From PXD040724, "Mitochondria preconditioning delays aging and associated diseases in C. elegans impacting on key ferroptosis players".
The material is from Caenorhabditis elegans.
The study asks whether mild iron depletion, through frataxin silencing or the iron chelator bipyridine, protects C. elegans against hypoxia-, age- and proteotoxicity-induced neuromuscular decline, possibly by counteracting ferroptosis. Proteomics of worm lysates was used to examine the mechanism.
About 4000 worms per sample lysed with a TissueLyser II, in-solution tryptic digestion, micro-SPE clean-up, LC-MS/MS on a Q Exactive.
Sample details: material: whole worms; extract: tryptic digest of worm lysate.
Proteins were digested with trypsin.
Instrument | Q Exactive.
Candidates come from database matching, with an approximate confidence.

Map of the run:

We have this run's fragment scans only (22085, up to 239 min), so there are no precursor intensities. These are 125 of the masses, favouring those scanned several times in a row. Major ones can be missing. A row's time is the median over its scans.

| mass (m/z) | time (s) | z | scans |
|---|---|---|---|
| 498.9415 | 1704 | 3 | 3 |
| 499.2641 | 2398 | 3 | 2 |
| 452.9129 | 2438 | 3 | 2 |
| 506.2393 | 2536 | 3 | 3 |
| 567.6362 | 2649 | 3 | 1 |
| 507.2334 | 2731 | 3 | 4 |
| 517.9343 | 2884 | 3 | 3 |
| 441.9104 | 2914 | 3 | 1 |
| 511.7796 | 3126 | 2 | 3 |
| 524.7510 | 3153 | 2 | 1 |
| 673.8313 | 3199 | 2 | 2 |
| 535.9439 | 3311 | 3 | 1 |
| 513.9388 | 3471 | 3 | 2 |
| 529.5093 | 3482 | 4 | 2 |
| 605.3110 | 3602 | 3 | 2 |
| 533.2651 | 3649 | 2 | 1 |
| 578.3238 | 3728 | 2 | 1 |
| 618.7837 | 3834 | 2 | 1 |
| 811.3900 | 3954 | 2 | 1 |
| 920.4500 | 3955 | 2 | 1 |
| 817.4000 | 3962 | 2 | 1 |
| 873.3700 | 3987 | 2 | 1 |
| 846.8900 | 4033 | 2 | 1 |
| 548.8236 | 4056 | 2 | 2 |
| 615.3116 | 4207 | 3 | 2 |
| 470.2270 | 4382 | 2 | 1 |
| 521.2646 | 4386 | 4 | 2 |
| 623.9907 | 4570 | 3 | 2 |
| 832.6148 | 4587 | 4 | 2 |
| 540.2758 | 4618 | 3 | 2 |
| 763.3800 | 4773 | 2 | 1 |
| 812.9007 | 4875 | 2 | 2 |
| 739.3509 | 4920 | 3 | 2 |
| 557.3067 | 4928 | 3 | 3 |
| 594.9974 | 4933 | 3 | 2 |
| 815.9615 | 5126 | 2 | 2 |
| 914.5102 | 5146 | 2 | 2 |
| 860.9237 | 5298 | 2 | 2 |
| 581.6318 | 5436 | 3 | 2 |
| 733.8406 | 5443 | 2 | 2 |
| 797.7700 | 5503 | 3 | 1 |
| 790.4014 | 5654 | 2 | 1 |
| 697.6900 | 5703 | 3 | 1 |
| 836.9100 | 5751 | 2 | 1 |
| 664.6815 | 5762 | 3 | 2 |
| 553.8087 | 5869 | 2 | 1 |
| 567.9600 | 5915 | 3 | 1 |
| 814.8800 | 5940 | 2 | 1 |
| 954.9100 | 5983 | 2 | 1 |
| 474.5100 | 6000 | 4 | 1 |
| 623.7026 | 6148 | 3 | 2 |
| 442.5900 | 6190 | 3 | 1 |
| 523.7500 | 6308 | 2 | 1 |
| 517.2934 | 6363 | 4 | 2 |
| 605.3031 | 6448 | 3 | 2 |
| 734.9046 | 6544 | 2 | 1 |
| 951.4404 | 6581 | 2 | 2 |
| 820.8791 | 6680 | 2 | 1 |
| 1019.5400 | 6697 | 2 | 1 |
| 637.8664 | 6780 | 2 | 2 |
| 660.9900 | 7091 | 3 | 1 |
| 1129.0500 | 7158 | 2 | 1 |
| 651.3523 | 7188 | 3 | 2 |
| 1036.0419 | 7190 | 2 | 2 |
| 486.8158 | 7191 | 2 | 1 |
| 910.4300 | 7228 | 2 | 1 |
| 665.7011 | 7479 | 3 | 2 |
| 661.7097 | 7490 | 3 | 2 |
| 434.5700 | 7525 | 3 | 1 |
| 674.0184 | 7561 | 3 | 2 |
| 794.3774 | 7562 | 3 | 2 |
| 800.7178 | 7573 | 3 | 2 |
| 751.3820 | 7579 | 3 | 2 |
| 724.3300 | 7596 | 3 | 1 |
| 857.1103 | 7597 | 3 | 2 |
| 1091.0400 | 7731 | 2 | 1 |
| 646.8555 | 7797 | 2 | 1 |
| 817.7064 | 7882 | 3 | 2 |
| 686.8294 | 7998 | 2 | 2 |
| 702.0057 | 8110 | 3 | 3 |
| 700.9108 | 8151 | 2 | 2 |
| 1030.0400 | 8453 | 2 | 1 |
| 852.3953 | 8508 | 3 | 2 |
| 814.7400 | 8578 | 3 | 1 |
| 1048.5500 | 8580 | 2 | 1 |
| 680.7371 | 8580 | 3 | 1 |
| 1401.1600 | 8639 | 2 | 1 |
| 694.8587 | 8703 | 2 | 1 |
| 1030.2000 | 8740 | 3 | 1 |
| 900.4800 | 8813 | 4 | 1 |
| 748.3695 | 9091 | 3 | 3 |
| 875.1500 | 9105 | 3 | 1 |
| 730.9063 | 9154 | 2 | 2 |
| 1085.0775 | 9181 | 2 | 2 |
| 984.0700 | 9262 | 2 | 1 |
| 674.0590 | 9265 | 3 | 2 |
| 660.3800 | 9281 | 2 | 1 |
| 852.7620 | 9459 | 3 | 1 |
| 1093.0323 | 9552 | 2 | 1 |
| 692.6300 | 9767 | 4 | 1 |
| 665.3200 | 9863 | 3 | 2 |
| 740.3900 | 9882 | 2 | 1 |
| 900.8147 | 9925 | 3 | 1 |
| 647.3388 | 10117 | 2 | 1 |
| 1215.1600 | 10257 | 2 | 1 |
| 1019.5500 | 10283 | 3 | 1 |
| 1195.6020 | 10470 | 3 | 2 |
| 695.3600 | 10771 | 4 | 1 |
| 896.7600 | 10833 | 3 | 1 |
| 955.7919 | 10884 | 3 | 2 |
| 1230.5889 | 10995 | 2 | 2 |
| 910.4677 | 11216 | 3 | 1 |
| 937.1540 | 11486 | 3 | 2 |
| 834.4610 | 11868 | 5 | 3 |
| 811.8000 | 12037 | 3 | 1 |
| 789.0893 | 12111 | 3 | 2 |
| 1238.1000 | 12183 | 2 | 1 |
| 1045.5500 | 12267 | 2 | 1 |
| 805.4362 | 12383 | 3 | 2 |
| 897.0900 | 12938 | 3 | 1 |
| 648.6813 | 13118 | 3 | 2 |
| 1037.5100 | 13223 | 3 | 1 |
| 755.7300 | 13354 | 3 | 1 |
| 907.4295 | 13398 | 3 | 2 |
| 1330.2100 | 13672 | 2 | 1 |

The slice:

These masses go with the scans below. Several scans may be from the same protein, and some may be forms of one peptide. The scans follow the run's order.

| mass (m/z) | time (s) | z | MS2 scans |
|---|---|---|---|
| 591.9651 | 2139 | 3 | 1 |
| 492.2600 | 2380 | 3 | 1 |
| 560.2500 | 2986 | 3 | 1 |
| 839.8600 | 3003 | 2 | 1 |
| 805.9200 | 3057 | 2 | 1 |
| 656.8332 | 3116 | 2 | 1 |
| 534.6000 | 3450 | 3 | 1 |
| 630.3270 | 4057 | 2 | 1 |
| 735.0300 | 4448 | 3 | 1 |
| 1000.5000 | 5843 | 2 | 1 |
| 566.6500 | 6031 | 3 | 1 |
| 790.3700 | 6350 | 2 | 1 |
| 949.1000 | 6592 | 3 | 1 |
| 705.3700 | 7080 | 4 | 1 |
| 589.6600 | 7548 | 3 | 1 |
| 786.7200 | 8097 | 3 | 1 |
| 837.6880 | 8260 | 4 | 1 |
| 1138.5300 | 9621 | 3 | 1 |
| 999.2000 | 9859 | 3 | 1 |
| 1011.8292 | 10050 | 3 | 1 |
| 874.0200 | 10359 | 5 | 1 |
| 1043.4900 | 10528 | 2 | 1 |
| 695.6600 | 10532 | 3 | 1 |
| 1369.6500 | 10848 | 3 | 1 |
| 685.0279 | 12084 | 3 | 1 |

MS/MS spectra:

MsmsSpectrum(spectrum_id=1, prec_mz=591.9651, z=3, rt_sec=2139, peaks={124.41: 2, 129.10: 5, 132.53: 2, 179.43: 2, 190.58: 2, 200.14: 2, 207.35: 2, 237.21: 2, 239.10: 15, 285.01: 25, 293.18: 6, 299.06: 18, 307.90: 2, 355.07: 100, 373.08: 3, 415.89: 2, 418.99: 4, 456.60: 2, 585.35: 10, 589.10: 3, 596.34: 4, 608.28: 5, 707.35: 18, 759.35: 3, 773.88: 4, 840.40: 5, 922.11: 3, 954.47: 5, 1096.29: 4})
Peptide: NIHENVLNDESAYKK [high, 90%]
Source protein: DUF19 domain-containing protein (CELE_F55B11.2, O17891)
Explained peaks: y5 at 596.34, y7 at 840.40, y8 at 954.47, y13 2+ at 773.88, b5 at 608.28, b6 at 707.35, y1-H2O at 129.10, a2 at 200.14

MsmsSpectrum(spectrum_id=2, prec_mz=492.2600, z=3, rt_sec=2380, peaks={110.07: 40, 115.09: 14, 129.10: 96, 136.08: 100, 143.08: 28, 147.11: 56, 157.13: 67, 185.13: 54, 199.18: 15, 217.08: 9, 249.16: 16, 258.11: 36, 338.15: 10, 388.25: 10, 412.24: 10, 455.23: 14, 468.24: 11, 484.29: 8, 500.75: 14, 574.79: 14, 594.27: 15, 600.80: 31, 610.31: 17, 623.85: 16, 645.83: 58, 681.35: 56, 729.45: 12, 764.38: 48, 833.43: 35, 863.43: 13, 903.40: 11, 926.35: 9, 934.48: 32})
Peptide: LAAADVTDKSDIQK [high, 90%]
Source protein: Probable Hsp90 co-chaperone cdc37 (cdc-37, O02108)
Explained peaks: y1 at 147.11, y3 at 388.25, y7 at 833.43, y8 at 934.48, y10 2+ at 574.79, y11 2+ at 610.31, y12 2+ at 645.83, y13 2+ at 681.35, b2 at 185.13, y1-H2O at 129.10, a2 at 157.13, internal AA-CO at 115.09, internal AA at 143.08, internal TD at 217.08, internal AAD at 258.11

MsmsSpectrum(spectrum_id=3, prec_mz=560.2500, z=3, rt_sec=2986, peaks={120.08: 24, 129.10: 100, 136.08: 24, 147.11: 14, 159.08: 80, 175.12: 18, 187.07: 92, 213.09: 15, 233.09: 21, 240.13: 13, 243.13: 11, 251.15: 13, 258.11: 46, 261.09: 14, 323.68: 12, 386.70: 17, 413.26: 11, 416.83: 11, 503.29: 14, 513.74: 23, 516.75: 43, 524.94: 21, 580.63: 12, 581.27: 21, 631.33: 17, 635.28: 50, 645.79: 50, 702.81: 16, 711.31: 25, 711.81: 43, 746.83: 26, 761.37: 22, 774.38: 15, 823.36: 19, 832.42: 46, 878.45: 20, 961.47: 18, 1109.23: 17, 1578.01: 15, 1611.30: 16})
Peptide: DAAMEEAEAEEKAER [high, 90%]
Source protein: Probable Hsp90 co-chaperone cdc37 (cdc-37, O02108)
Explained peaks: y1 at 175.12, y6 at 761.37, y7 at 832.42, y8 at 961.47, y9 2+ at 516.75, y10 2+ at 581.27, y11 2+ at 645.79, y12 2+ at 711.31, y13 2+ at 746.83, b2 at 187.07, b3 at 258.11, y12-NH3 2+ at 702.81, a2 at 159.08, internal ME-CO at 233.09, internal ME at 261.09

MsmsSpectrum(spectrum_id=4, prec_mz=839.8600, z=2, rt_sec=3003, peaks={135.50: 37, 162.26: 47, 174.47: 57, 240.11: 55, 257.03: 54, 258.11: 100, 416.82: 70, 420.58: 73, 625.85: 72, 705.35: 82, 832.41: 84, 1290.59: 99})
Peptide: DAAMEEAEAEEKAER [low, 60%]
Source protein: Probable Hsp90 co-chaperone cdc37 (cdc-37, O02108), if the peptide is right
Explained peaks: y7 at 832.41, y11 at 1290.59, b3 at 258.11

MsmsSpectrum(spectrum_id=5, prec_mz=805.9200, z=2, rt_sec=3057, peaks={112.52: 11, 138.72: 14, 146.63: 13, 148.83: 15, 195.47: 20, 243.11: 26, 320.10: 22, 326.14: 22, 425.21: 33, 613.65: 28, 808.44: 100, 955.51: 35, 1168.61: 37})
Peptide: NQTVAAAFPGHTAAVR [high, 90%]
Source protein: Pre-mRNA-processing factor 19 (prp-19, Q10051)
Explained peaks: y8 at 808.44, y9 at 955.51, y12 at 1168.61, b2 at 243.11, b3-H2O at 326.14, b4-H2O at 425.21

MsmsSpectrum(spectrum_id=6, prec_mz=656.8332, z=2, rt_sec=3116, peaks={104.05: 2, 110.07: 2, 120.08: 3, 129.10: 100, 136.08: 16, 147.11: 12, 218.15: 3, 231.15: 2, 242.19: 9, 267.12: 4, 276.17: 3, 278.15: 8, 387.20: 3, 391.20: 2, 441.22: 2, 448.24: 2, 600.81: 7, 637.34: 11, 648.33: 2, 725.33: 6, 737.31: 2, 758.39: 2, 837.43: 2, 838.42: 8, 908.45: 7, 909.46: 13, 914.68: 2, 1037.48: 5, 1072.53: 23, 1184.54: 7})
Peptide: KFEAAEPVYMK [very high, 99%]
Source protein: Probable Hsp90 co-chaperone cdc37 (cdc-37, O02108)
Explained peaks: y1 at 147.11, y2 at 278.15, y3 at 441.22, y5 at 637.34, y7 at 837.43, y8 at 908.45, y9 at 1037.48, b2 at 276.17, b7 2+ at 387.20, y1-H2O at 129.10, parent-NH3 2+ at 648.33, imm(M) at 104.05, imm(F) at 120.08, imm(Y) at 136.08

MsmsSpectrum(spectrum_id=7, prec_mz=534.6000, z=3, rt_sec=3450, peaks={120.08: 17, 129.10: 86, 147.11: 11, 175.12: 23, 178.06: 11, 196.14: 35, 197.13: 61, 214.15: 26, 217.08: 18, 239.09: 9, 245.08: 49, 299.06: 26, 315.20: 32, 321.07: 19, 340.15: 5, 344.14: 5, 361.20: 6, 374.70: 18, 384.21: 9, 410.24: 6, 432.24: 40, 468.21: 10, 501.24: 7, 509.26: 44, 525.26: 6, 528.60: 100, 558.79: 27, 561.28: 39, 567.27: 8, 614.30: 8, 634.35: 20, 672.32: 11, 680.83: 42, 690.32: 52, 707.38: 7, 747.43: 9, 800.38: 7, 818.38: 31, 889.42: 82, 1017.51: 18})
Peptide: QIDEVKAQEEAWR [very high, 99%]
Source protein: Probable Hsp90 co-chaperone cdc37 (cdc-37, O02108)
Explained peaks: y1 at 175.12, y2 at 361.20, y3 at 432.24, y4 at 561.28, y5 at 690.32, y6 at 818.38, y7 at 889.42, y8 at 1017.51, y8 2+ at 509.26, y9 2+ at 558.79, y11 2+ at 680.83, y5-H2O at 672.32, y6-H2O at 800.38, y10-H2O 2+ at 614.30, b3-NH3 at 340.15, b4-H2O at 468.21, b5-H2O at 567.27, a2 at 214.15, parent-H2O 3+ at 528.60, internal DE-CO at 217.08, internal DE at 245.08, internal DEV at 344.14

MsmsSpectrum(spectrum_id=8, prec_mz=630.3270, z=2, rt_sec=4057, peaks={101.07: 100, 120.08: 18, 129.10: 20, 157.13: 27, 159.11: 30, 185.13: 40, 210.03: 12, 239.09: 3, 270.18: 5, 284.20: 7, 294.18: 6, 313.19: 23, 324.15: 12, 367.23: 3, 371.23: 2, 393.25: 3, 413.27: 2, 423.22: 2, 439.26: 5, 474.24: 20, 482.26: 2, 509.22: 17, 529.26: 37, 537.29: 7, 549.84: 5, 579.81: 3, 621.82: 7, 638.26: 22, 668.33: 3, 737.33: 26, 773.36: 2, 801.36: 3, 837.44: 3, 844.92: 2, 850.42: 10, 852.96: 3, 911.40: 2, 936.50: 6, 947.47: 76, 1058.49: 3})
Peptide: IAQPIVEC(cam)MAK [very high, 99%]
Source protein: DUF19 domain-containing protein (CELE_F55B11.2, O17891)
Explained peaks: y4 at 509.22, y5 at 638.26, y6 at 737.33, y7 at 850.42, y8 at 947.47, y8 2+ at 474.24, b2 at 185.13, b3 at 313.19, y1-H2O at 129.10, y9-H2O 2+ at 529.26, a2 at 157.13, parent-NH3 2+ at 621.82, internal PIVE at 439.26, imm(Q) at 101.07

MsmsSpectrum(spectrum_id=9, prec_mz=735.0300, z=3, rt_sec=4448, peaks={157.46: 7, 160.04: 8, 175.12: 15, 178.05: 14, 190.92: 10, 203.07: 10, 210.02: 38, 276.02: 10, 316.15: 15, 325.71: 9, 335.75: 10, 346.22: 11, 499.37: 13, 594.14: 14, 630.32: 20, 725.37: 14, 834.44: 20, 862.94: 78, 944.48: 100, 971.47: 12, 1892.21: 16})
Peptide: SDIYGSNQRPFAVHEVIDR [high, 90%]
Source protein: Alpha-amylase (C50B6.7, P91982)
Explained peaks: y1 at 175.12, y14 2+ at 834.44, y15 2+ at 862.94, y16 2+ at 944.48, b2 at 203.07, b3 at 316.15, y12-NH3 2+ at 725.37

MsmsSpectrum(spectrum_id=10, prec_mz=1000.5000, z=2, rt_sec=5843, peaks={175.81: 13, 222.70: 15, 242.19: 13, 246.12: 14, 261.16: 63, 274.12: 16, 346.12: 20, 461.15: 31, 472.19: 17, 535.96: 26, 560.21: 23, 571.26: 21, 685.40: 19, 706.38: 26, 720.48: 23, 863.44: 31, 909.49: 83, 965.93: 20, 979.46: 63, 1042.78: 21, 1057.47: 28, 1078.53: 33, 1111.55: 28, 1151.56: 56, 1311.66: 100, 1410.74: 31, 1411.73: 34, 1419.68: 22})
Peptide: SWSEVVSLSDHSGPVTGVR selected as M+1 [high, 90%]
Source protein: Pre-mRNA-processing factor 19 (prp-19, Q10051)
Explained peaks: y7 at 685.40, y9 at 909.49, y11 at 1111.55, y13 at 1311.66, y14 at 1410.74, y17 2+ at 863.44, b2 at 274.12, b4-H2O at 472.19, b5-H2O at 571.26, a2 at 246.12, y14 isotope at 1411.73

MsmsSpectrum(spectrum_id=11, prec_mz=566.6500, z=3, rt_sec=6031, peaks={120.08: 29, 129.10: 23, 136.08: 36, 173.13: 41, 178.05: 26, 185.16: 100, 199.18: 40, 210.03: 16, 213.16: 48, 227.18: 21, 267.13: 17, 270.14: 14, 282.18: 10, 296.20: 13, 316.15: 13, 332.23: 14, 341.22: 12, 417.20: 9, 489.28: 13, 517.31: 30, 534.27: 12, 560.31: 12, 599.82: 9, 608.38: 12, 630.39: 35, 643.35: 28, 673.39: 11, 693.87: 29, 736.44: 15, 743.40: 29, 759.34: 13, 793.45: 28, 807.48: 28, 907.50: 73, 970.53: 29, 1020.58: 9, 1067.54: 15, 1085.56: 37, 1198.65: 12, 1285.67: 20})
Peptide: IVVTSLDYAQYIGKK [high, 90%]
Source protein: DUF19 domain-containing protein (CELE_F55B11.2, O17891)
Explained peaks: y3 at 332.23, y5 at 608.38, y6 at 736.44, y7 at 807.48, y8 at 970.53, y9 at 1085.56, y10 at 1198.65, y10 2+ at 599.82, y11 at 1285.67, y11 2+ at 643.35, y12 2+ at 693.87, y13 2+ at 743.40, b2 at 213.16, y1-H2O at 129.10, y9-H2O at 1067.54, y9-H2O 2+ at 534.27, a2 at 185.16, internal SLD at 316.15, internal TSLD at 417.20, imm(Y) at 136.08
Probable co-eluting peptide: LLNYLTLQR (2+), giving b2 at 227.18, b3 at 341.22, y4 at 517.31, y5 at 630.39, y6 at 793.45, y7 at 907.50, y8 at 1020.58

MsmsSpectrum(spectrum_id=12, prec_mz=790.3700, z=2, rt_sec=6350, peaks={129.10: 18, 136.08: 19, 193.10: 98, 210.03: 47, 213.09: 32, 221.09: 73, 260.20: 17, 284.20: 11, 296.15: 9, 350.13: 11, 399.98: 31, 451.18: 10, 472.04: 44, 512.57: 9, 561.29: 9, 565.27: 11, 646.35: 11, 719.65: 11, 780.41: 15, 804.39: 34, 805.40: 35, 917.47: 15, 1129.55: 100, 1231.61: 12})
Peptide: GYETPDIGWEGDIK [very high, 99%]
Source protein: Alpha-amylase (C50B6.7, P91982)
Explained peaks: y2 at 260.20, y5 at 561.29, y7 at 804.39, y8 at 917.47, y10 at 1129.55, y10 2+ at 565.27, b2 at 221.09, b3 at 350.13, b4 at 451.18, y1-H2O at 129.10, a2 at 193.10, internal PD at 213.09, imm(Y) at 136.08, y7 isotope at 805.40

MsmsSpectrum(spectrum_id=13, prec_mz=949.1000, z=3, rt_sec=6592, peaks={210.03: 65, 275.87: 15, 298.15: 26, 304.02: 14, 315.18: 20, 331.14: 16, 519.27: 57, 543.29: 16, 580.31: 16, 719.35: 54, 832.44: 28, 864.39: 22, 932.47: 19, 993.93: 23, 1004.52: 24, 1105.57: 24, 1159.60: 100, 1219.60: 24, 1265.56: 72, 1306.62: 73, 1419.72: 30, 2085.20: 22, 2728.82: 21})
Peptide: WKDIEVSDDEDDTHPNIDTPSLFR selected as M+1 [low, 60%]
Source protein: Probable Hsp90 co-chaperone cdc37 (cdc-37, O02108), if the peptide is right
Explained peaks: y10 at 1159.60, y10 2+ at 580.31, y17 2+ at 993.93, y22 2+ at 1265.56, b2 at 315.18, b4 at 543.29, b2-NH3 at 298.15

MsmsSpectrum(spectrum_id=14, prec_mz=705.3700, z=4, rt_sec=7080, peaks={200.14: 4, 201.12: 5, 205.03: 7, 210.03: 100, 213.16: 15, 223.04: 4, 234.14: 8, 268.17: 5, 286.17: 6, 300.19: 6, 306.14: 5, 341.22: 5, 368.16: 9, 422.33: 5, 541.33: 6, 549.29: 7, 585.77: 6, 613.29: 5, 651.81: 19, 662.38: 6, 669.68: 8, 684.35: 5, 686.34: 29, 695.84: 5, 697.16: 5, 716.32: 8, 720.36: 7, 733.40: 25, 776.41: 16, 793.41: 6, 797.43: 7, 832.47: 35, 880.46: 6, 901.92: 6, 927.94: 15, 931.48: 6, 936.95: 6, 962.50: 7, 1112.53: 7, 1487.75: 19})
Peptide: ITVRDDHTSYLSVPSNSIVAISLDSK selected as M+1 [moderate, 80%]; or ITVRDDHTSYLSVPSN(deam)SIVAISLDSK [very low, 5%]
Source protein: Alpha-amylase (C50B6.7, P91982)
Explained peaks (best match): y2 at 234.14, y5 at 549.29, y6 at 662.38, y7 at 733.40, y8 at 832.47, b13 at 1487.75, b17 2+ at 936.95, y18-H2O 2+ at 931.48, b10-H2O 2+ at 585.77, b12-NH3 2+ at 686.34, b17-H2O 2+ at 927.94

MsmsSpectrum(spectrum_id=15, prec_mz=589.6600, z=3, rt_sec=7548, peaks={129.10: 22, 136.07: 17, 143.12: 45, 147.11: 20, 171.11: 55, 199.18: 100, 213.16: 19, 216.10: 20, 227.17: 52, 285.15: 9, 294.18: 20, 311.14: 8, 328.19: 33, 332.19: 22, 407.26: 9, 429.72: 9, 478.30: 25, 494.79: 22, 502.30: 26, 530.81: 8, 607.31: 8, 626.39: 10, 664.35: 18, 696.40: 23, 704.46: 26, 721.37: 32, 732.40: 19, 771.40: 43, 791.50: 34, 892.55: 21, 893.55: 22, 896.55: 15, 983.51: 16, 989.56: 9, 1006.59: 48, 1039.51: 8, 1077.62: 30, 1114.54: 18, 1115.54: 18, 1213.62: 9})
Peptide: IIVDIVMNHMVGIGQK [very high, 99%]
Source protein: Alpha-amylase (C50B6.7, P91982)
Explained peaks: y1 at 147.11, y3 at 332.19, y5 at 502.30, y7 at 732.40, y9 at 983.51, y10 at 1114.54, y11 at 1213.62, y11 2+ at 607.31, y13 2+ at 721.37, b2 at 227.17, y1-H2O at 129.10, a2 at 199.18, internal IVD at 328.19, y10 isotope at 1115.54
Probable co-eluting peptide: VANTSLIALFK (2+), giving b2 at 171.11, b3 at 285.15, y2 at 294.18, y3 at 407.26, y4 at 478.30, y6 at 704.46, y7 at 791.50, y8 at 892.55, y9 at 1006.59, y10 at 1077.62

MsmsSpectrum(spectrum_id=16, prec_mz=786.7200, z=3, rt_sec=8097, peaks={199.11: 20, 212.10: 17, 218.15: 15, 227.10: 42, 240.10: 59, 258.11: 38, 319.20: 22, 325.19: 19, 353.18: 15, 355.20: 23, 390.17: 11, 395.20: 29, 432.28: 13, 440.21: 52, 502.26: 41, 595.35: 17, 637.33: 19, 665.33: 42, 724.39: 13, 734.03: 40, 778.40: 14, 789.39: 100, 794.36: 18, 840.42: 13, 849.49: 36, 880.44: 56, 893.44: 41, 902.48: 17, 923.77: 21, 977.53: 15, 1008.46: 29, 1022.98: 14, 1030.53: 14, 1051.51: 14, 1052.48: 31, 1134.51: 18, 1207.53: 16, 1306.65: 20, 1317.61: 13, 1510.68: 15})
Peptide: SAPGGIDPQEVFEQLPEEMRK selected as M+1 [high, 90%]
Source protein: Probable Hsp90 co-chaperone cdc37 (cdc-37, O02108)
Explained peaks: y6 at 789.39, y6 2+ at 395.20, y7 at 902.48, y8 at 1030.53, y10 at 1306.65, y14 2+ at 880.44, b11 at 1051.51, internal PGG at 212.10, internal PGGI at 325.19, internal PGGID at 440.21

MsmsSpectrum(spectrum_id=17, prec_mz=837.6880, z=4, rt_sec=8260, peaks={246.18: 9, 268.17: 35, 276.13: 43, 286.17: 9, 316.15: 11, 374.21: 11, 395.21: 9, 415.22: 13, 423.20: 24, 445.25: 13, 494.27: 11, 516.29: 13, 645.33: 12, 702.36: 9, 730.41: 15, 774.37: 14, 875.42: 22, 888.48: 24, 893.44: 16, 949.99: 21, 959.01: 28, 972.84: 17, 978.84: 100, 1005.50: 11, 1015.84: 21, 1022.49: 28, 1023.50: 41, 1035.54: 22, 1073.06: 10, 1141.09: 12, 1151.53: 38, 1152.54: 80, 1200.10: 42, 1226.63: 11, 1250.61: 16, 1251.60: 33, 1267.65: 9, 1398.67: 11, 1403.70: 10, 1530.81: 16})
Peptide: VSVEPGSQIAVHSIEFHPDGLIFGTGAADAVVK [high, 90%]
Source protein: Pre-mRNA-processing factor 19 (prp-19, Q10051)
Explained peaks: y2 at 246.18, y8 at 730.41, y10 at 888.48, y11 at 1035.54, y16 at 1530.81, y22 2+ at 1141.09, b3 at 286.17, b4 at 415.22, b3-H2O at 268.17, b24-NH3 2+ at 1250.61

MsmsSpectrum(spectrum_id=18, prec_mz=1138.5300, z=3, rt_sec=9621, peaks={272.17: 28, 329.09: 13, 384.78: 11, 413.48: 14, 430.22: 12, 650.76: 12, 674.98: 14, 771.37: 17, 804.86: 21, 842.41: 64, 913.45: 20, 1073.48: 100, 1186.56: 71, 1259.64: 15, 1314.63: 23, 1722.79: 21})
Peptide: VYGDAFHC(cam)FINVNAIETFQIC(cam)AAENQQPR selected as M+1 [low, 60%]; or VYGDAFHC(cam)FINVN(deam)AIETFQIC(cam)AAENQQPR [very low, 15%]; or VYGDAFHC(cam)FIN(deam)VNAIETFQIC(cam)AAENQQPR [very low, 15%]
Source protein: DUF19 domain-containing protein (CELE_F55B11.2, O17891)
Explained peaks (best match): y2 at 272.17, y6 at 771.37, y7 at 842.41, y8 at 913.45, y9 at 1073.48, y10 at 1186.56, y11 at 1314.63, b14 2+ at 804.86

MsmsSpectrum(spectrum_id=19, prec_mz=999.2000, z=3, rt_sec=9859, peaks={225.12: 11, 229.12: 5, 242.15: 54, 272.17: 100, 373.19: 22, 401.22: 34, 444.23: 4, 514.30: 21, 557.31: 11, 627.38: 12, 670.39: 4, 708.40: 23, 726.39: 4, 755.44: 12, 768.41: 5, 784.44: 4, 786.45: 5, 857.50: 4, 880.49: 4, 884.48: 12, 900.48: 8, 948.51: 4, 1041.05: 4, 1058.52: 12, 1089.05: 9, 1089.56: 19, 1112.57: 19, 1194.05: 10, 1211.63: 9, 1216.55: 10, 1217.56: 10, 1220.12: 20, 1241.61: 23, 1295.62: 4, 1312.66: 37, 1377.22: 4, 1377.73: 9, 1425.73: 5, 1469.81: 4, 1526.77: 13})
Peptide: LQMLALNLSDKLQ(deam)TLAENNEQILEPR [low, 50%]; or LQMLALN(deam)LSDKLQTLAENNEQILEPR [very low, 20%]; or LQMLALNLSDKLQTLAENNEQILEPR selected as M+1 [very low, 10%]
Source protein: Eukaryotic translation initiation factor 3 subunit C (eif-3.C, O02328)
Explained peaks (best match): y2 at 272.17, y3 at 401.22, y4 at 514.30, y5 at 627.38, y6 at 755.44, y7 at 884.48, y9 at 1112.57, y10 at 1241.61, y11 at 1312.66, y12 at 1425.73, y13 at 1526.77, y21 2+ at 1220.12, y24 2+ at 1377.73, b2 at 242.15, b3 at 373.19, b5 at 557.31, b6 at 670.39, b7 at 784.44, b13 at 1469.81, y11-NH3 at 1295.62, y18-H2O 2+ at 1041.05, y21-NH3 2+ at 1211.63, b2-NH3 at 225.12, b8-NH3 at 880.49, b13-H2O 2+ at 726.39, internal QMLA at 444.23

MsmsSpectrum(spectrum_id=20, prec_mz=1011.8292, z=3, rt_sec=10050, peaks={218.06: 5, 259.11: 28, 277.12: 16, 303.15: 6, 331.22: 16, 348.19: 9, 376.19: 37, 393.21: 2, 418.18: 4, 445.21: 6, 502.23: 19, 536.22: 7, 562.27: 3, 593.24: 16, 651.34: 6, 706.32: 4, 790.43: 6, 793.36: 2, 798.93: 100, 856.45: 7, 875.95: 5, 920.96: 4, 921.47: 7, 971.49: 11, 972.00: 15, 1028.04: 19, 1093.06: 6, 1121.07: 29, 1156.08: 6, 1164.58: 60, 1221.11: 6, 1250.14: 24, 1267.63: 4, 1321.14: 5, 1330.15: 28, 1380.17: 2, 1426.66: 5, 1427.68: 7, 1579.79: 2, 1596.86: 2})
Peptide: (ac)-SFVC(cam)GISGELTEDPVVSQVSGHIFDRR [very high, 99%]
Source protein: Pre-mRNA-processing factor 19 (prp-19, Q10051)
Explained peaks: y2 at 331.22, y11 2+ at 651.34, y14 at 1596.86, y14 2+ at 798.93, y15 2+ at 856.45, y16 2+ at 920.96, y17 2+ at 971.49, y18 2+ at 1028.04, y20 2+ at 1121.07, y21 2+ at 1164.58, b2 at 277.12, b3 at 376.19, b4 at 536.22, b5 at 593.24, b6 at 706.32, b7 at 793.36, y14-NH3 2+ at 790.43, y21-NH3 2+ at 1156.08, y24-NH3 2+ at 1321.14, b2-H2O at 259.11, a3 at 348.19, internal C(cam)G at 218.06, internal C(cam)GIS at 418.18, y16 2+ isotope at 921.47, y17 2+ isotope at 972.00

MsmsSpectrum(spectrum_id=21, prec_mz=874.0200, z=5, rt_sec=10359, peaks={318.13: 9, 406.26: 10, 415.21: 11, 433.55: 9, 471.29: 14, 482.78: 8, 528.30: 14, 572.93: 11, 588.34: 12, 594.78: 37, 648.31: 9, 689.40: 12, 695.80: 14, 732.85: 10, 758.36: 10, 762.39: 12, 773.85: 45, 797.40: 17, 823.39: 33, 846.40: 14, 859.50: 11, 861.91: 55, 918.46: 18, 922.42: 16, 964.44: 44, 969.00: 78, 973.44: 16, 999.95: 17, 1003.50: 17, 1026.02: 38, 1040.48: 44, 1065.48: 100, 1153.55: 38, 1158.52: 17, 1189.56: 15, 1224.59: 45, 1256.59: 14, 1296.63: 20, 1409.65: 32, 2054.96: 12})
Peptide: STELFLAEHPHMASEYTANWLTIEALNAAIDFNEEKMK selected as M+1 [high, 90%]
Source protein: Probable Hsp90 co-chaperone cdc37 (cdc-37, O02108)
Explained peaks: y3 at 406.26, y8 at 1040.48, y9 at 1153.55, y10 at 1224.59, y11 2+ at 648.31, y12 at 1409.65, y14 2+ at 797.40, y15 2+ at 861.91, y16 2+ at 918.46, y17 2+ at 969.00, b3 at 318.13, b7 at 762.39, b13 2+ at 732.85, b16 2+ at 922.42, b19 2+ at 1065.48, b20 2+ at 1158.52, b22-H2O 2+ at 1256.59, internal TIEA at 415.21

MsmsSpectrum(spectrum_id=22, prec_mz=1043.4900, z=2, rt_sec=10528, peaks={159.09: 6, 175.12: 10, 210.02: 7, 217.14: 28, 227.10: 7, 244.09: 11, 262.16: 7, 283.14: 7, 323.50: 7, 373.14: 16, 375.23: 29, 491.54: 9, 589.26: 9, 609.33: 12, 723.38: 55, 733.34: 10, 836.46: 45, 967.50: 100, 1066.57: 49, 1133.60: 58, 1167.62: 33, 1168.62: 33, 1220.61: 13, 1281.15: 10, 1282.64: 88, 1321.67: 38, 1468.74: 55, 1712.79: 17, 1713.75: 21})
Peptide: MLQDEWDTVMLNSFSLR selected as M+1 [high, 95%]
Source protein: Pre-mRNA-processing factor 19 (prp-19, Q10051)
Explained peaks: y1 at 175.12, y3 at 375.23, y5 at 609.33, y6 at 723.38, y7 at 836.46, y8 at 967.50, y9 at 1066.57, y10 at 1167.62, y11 at 1282.64, y12 at 1468.74, y14 at 1712.79, a2 at 217.14, internal QD at 244.09, internal QDE at 373.14, imm(W) at 159.09, y10 isotope at 1168.62

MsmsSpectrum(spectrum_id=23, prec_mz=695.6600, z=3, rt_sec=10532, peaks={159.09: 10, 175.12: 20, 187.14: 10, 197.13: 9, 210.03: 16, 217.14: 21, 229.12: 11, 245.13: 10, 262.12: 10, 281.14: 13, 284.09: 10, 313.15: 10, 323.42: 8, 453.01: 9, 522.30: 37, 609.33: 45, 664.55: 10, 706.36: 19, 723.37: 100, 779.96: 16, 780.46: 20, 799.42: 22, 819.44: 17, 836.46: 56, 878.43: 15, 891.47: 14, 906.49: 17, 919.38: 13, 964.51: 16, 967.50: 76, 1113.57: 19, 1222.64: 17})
Peptide: MLQDEWDTVMLNSFSLR [high, 90%]
Source protein: Pre-mRNA-processing factor 19 (prp-19, Q10051)
Explained peaks: y1 at 175.12, y4 at 522.30, y5 at 609.33, y6 at 723.37, y7 at 836.46, y8 at 967.50, b2 at 245.13, y7-NH3 at 819.44, a2 at 217.14, imm(W) at 159.09

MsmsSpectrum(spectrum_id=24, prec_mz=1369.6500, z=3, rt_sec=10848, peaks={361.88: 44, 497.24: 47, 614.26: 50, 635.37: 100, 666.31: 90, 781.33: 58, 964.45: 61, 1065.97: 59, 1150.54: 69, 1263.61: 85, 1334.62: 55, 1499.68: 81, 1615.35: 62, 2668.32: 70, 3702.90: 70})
Peptide: STELFLAEHPHMASEYTAN(deam)WLTIEALNAAIDFNEEK [low, 55%]; or STELFLAEHPHMASEYTANWLTIEALNAAIDFNEEK selected as M+1 [very low, 5%]
Source protein: Probable Hsp90 co-chaperone cdc37 (cdc-37, O02108), if the peptide is right
Explained peaks (best match): y5 at 666.31, y6 at 781.33, y10 at 1150.54, y11 at 1263.61, b19 2+ at 1065.97

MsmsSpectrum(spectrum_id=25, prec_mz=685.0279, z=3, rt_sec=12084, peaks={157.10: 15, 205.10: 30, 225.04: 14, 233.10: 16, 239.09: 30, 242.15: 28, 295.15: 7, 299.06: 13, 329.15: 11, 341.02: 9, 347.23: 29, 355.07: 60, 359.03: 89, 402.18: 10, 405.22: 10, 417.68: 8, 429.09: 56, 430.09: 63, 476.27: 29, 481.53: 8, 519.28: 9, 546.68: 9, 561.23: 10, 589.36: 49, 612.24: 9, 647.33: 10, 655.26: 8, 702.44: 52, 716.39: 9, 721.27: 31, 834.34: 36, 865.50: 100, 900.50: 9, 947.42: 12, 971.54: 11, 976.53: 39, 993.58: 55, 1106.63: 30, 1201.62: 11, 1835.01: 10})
Peptide: TMAEQC(cam)IIIQYLLELSK [very high, 99%]
Source protein: Probable Hsp90 co-chaperone cdc37 (cdc-37, O02108)
Explained peaks: y3 at 347.23, y4 at 476.27, y5 at 589.36, y6 at 702.44, y7 at 865.50, y8 at 993.58, y9 at 1106.63, y16 2+ at 976.53, b2 at 233.10, b5 at 561.23, b6 at 721.27, b7 at 834.34, b8 at 947.42, a2 at 205.10, internal IQ at 242.15, internal AEQ at 329.15, internal QC(cam)I at 402.18, internal IQY at 405.22, internal YLLE at 519.28

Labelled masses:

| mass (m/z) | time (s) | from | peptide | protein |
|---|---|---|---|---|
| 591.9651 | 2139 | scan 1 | NIHENVLNDESAYKK | DUF19 domain-containing protein (O17891) |
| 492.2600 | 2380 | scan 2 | LAAADVTDKSDIQK | cdc-37 |
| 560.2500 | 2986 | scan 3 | DAAMEEAEAEEKAER | cdc-37 |
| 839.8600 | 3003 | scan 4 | DAAMEEAEAEEKAER (uncertain) | cdc-37, if the peptide is right |
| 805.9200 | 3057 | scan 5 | NQTVAAAFPGHTAAVR | prp-19 |
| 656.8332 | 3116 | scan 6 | KFEAAEPVYMK | cdc-37 |
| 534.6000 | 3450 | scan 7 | QIDEVKAQEEAWR | cdc-37 |
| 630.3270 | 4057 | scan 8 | IAQPIVEC(cam)MAK | DUF19 domain-containing protein (O17891) |
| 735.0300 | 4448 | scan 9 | SDIYGSNQRPFAVHEVIDR | C50B6.7 |
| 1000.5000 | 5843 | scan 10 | SWSEVVSLSDHSGPVTGVR selected as M+1 | prp-19 |
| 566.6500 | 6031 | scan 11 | IVVTSLDYAQYIGKK | DUF19 domain-containing protein (O17891) |
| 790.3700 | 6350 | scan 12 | GYETPDIGWEGDIK | C50B6.7 |
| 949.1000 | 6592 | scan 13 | WKDIEVSDDEDDTHPNIDTPSLFR selected as M+1 (uncertain) | cdc-37, if the peptide is right |
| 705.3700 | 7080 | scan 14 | ITVRDDHTSYLSVPSNSIVAISLDSK selected as M+1 (uncertain) | C50B6.7 |
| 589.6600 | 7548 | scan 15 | IIVDIVMNHMVGIGQK | C50B6.7 |
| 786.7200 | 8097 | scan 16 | SAPGGIDPQEVFEQLPEEMRK selected as M+1 | cdc-37 |
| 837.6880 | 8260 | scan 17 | VSVEPGSQIAVHSIEFHPDGLIFGTGAADAVVK | prp-19 |
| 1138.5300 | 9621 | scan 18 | VYGDAFHC(cam)FINVNAIETFQIC(cam)AAENQQPR selected as M+1 (uncertain) | DUF19 domain-containing protein (O17891) |
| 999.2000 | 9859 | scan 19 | LQMLALNLSDKLQ(deam)TLAENNEQILEPR (modification uncertain) | eif-3.C |
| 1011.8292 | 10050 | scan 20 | (ac)-SFVC(cam)GISGELTEDPVVSQVSGHIFDRR | prp-19 |
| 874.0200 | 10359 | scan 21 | STELFLAEHPHMASEYTANWLTIEALNAAIDFNEEKMK selected as M+1 | cdc-37 |
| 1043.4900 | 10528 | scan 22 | MLQDEWDTVMLNSFSLR selected as M+1 | prp-19 |
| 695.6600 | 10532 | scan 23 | MLQDEWDTVMLNSFSLR | prp-19 |
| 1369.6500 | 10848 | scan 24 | STELFLAEHPHMASEYTAN(deam)WLTIEALNAAIDFNEEK (uncertain) | cdc-37, if the peptide is right |
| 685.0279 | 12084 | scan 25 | TMAEQC(cam)IIIQYLLELSK | cdc-37 |

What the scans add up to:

- Scans 1, 8, 11 and 18: 4 peptides of DUF19 domain-containing protein (CELE_F55B11.2, O17891). These scans cover residues 100-169 of its 220 residues.
- Scans 2, 3, 6, 7, 16, 21 and 25: 7 peptides of Probable Hsp90 co-chaperone cdc37 (cdc-37, O02108). These scans cover residues 69-95, 169-223, 241-251, 273-287 and 290-310 of its 370 residues. Scans 4, 13 and 24 may belong here too.
- Scans 5, 10, 17, 20, 22 and 23: 5 peptides of Pre-mRNA-processing factor 19 (prp-19, Q10051). These scans cover residues 2-28, 78-94, 331-363, 369-384 and 452-470 of its 492 residues.
- Scans 9, 12, 14 and 15: 4 peptides of Alpha-amylase (C50B6.7, P91982). These scans cover residues 115-130, 245-263, 486-511 and 659-672 of its 713 residues.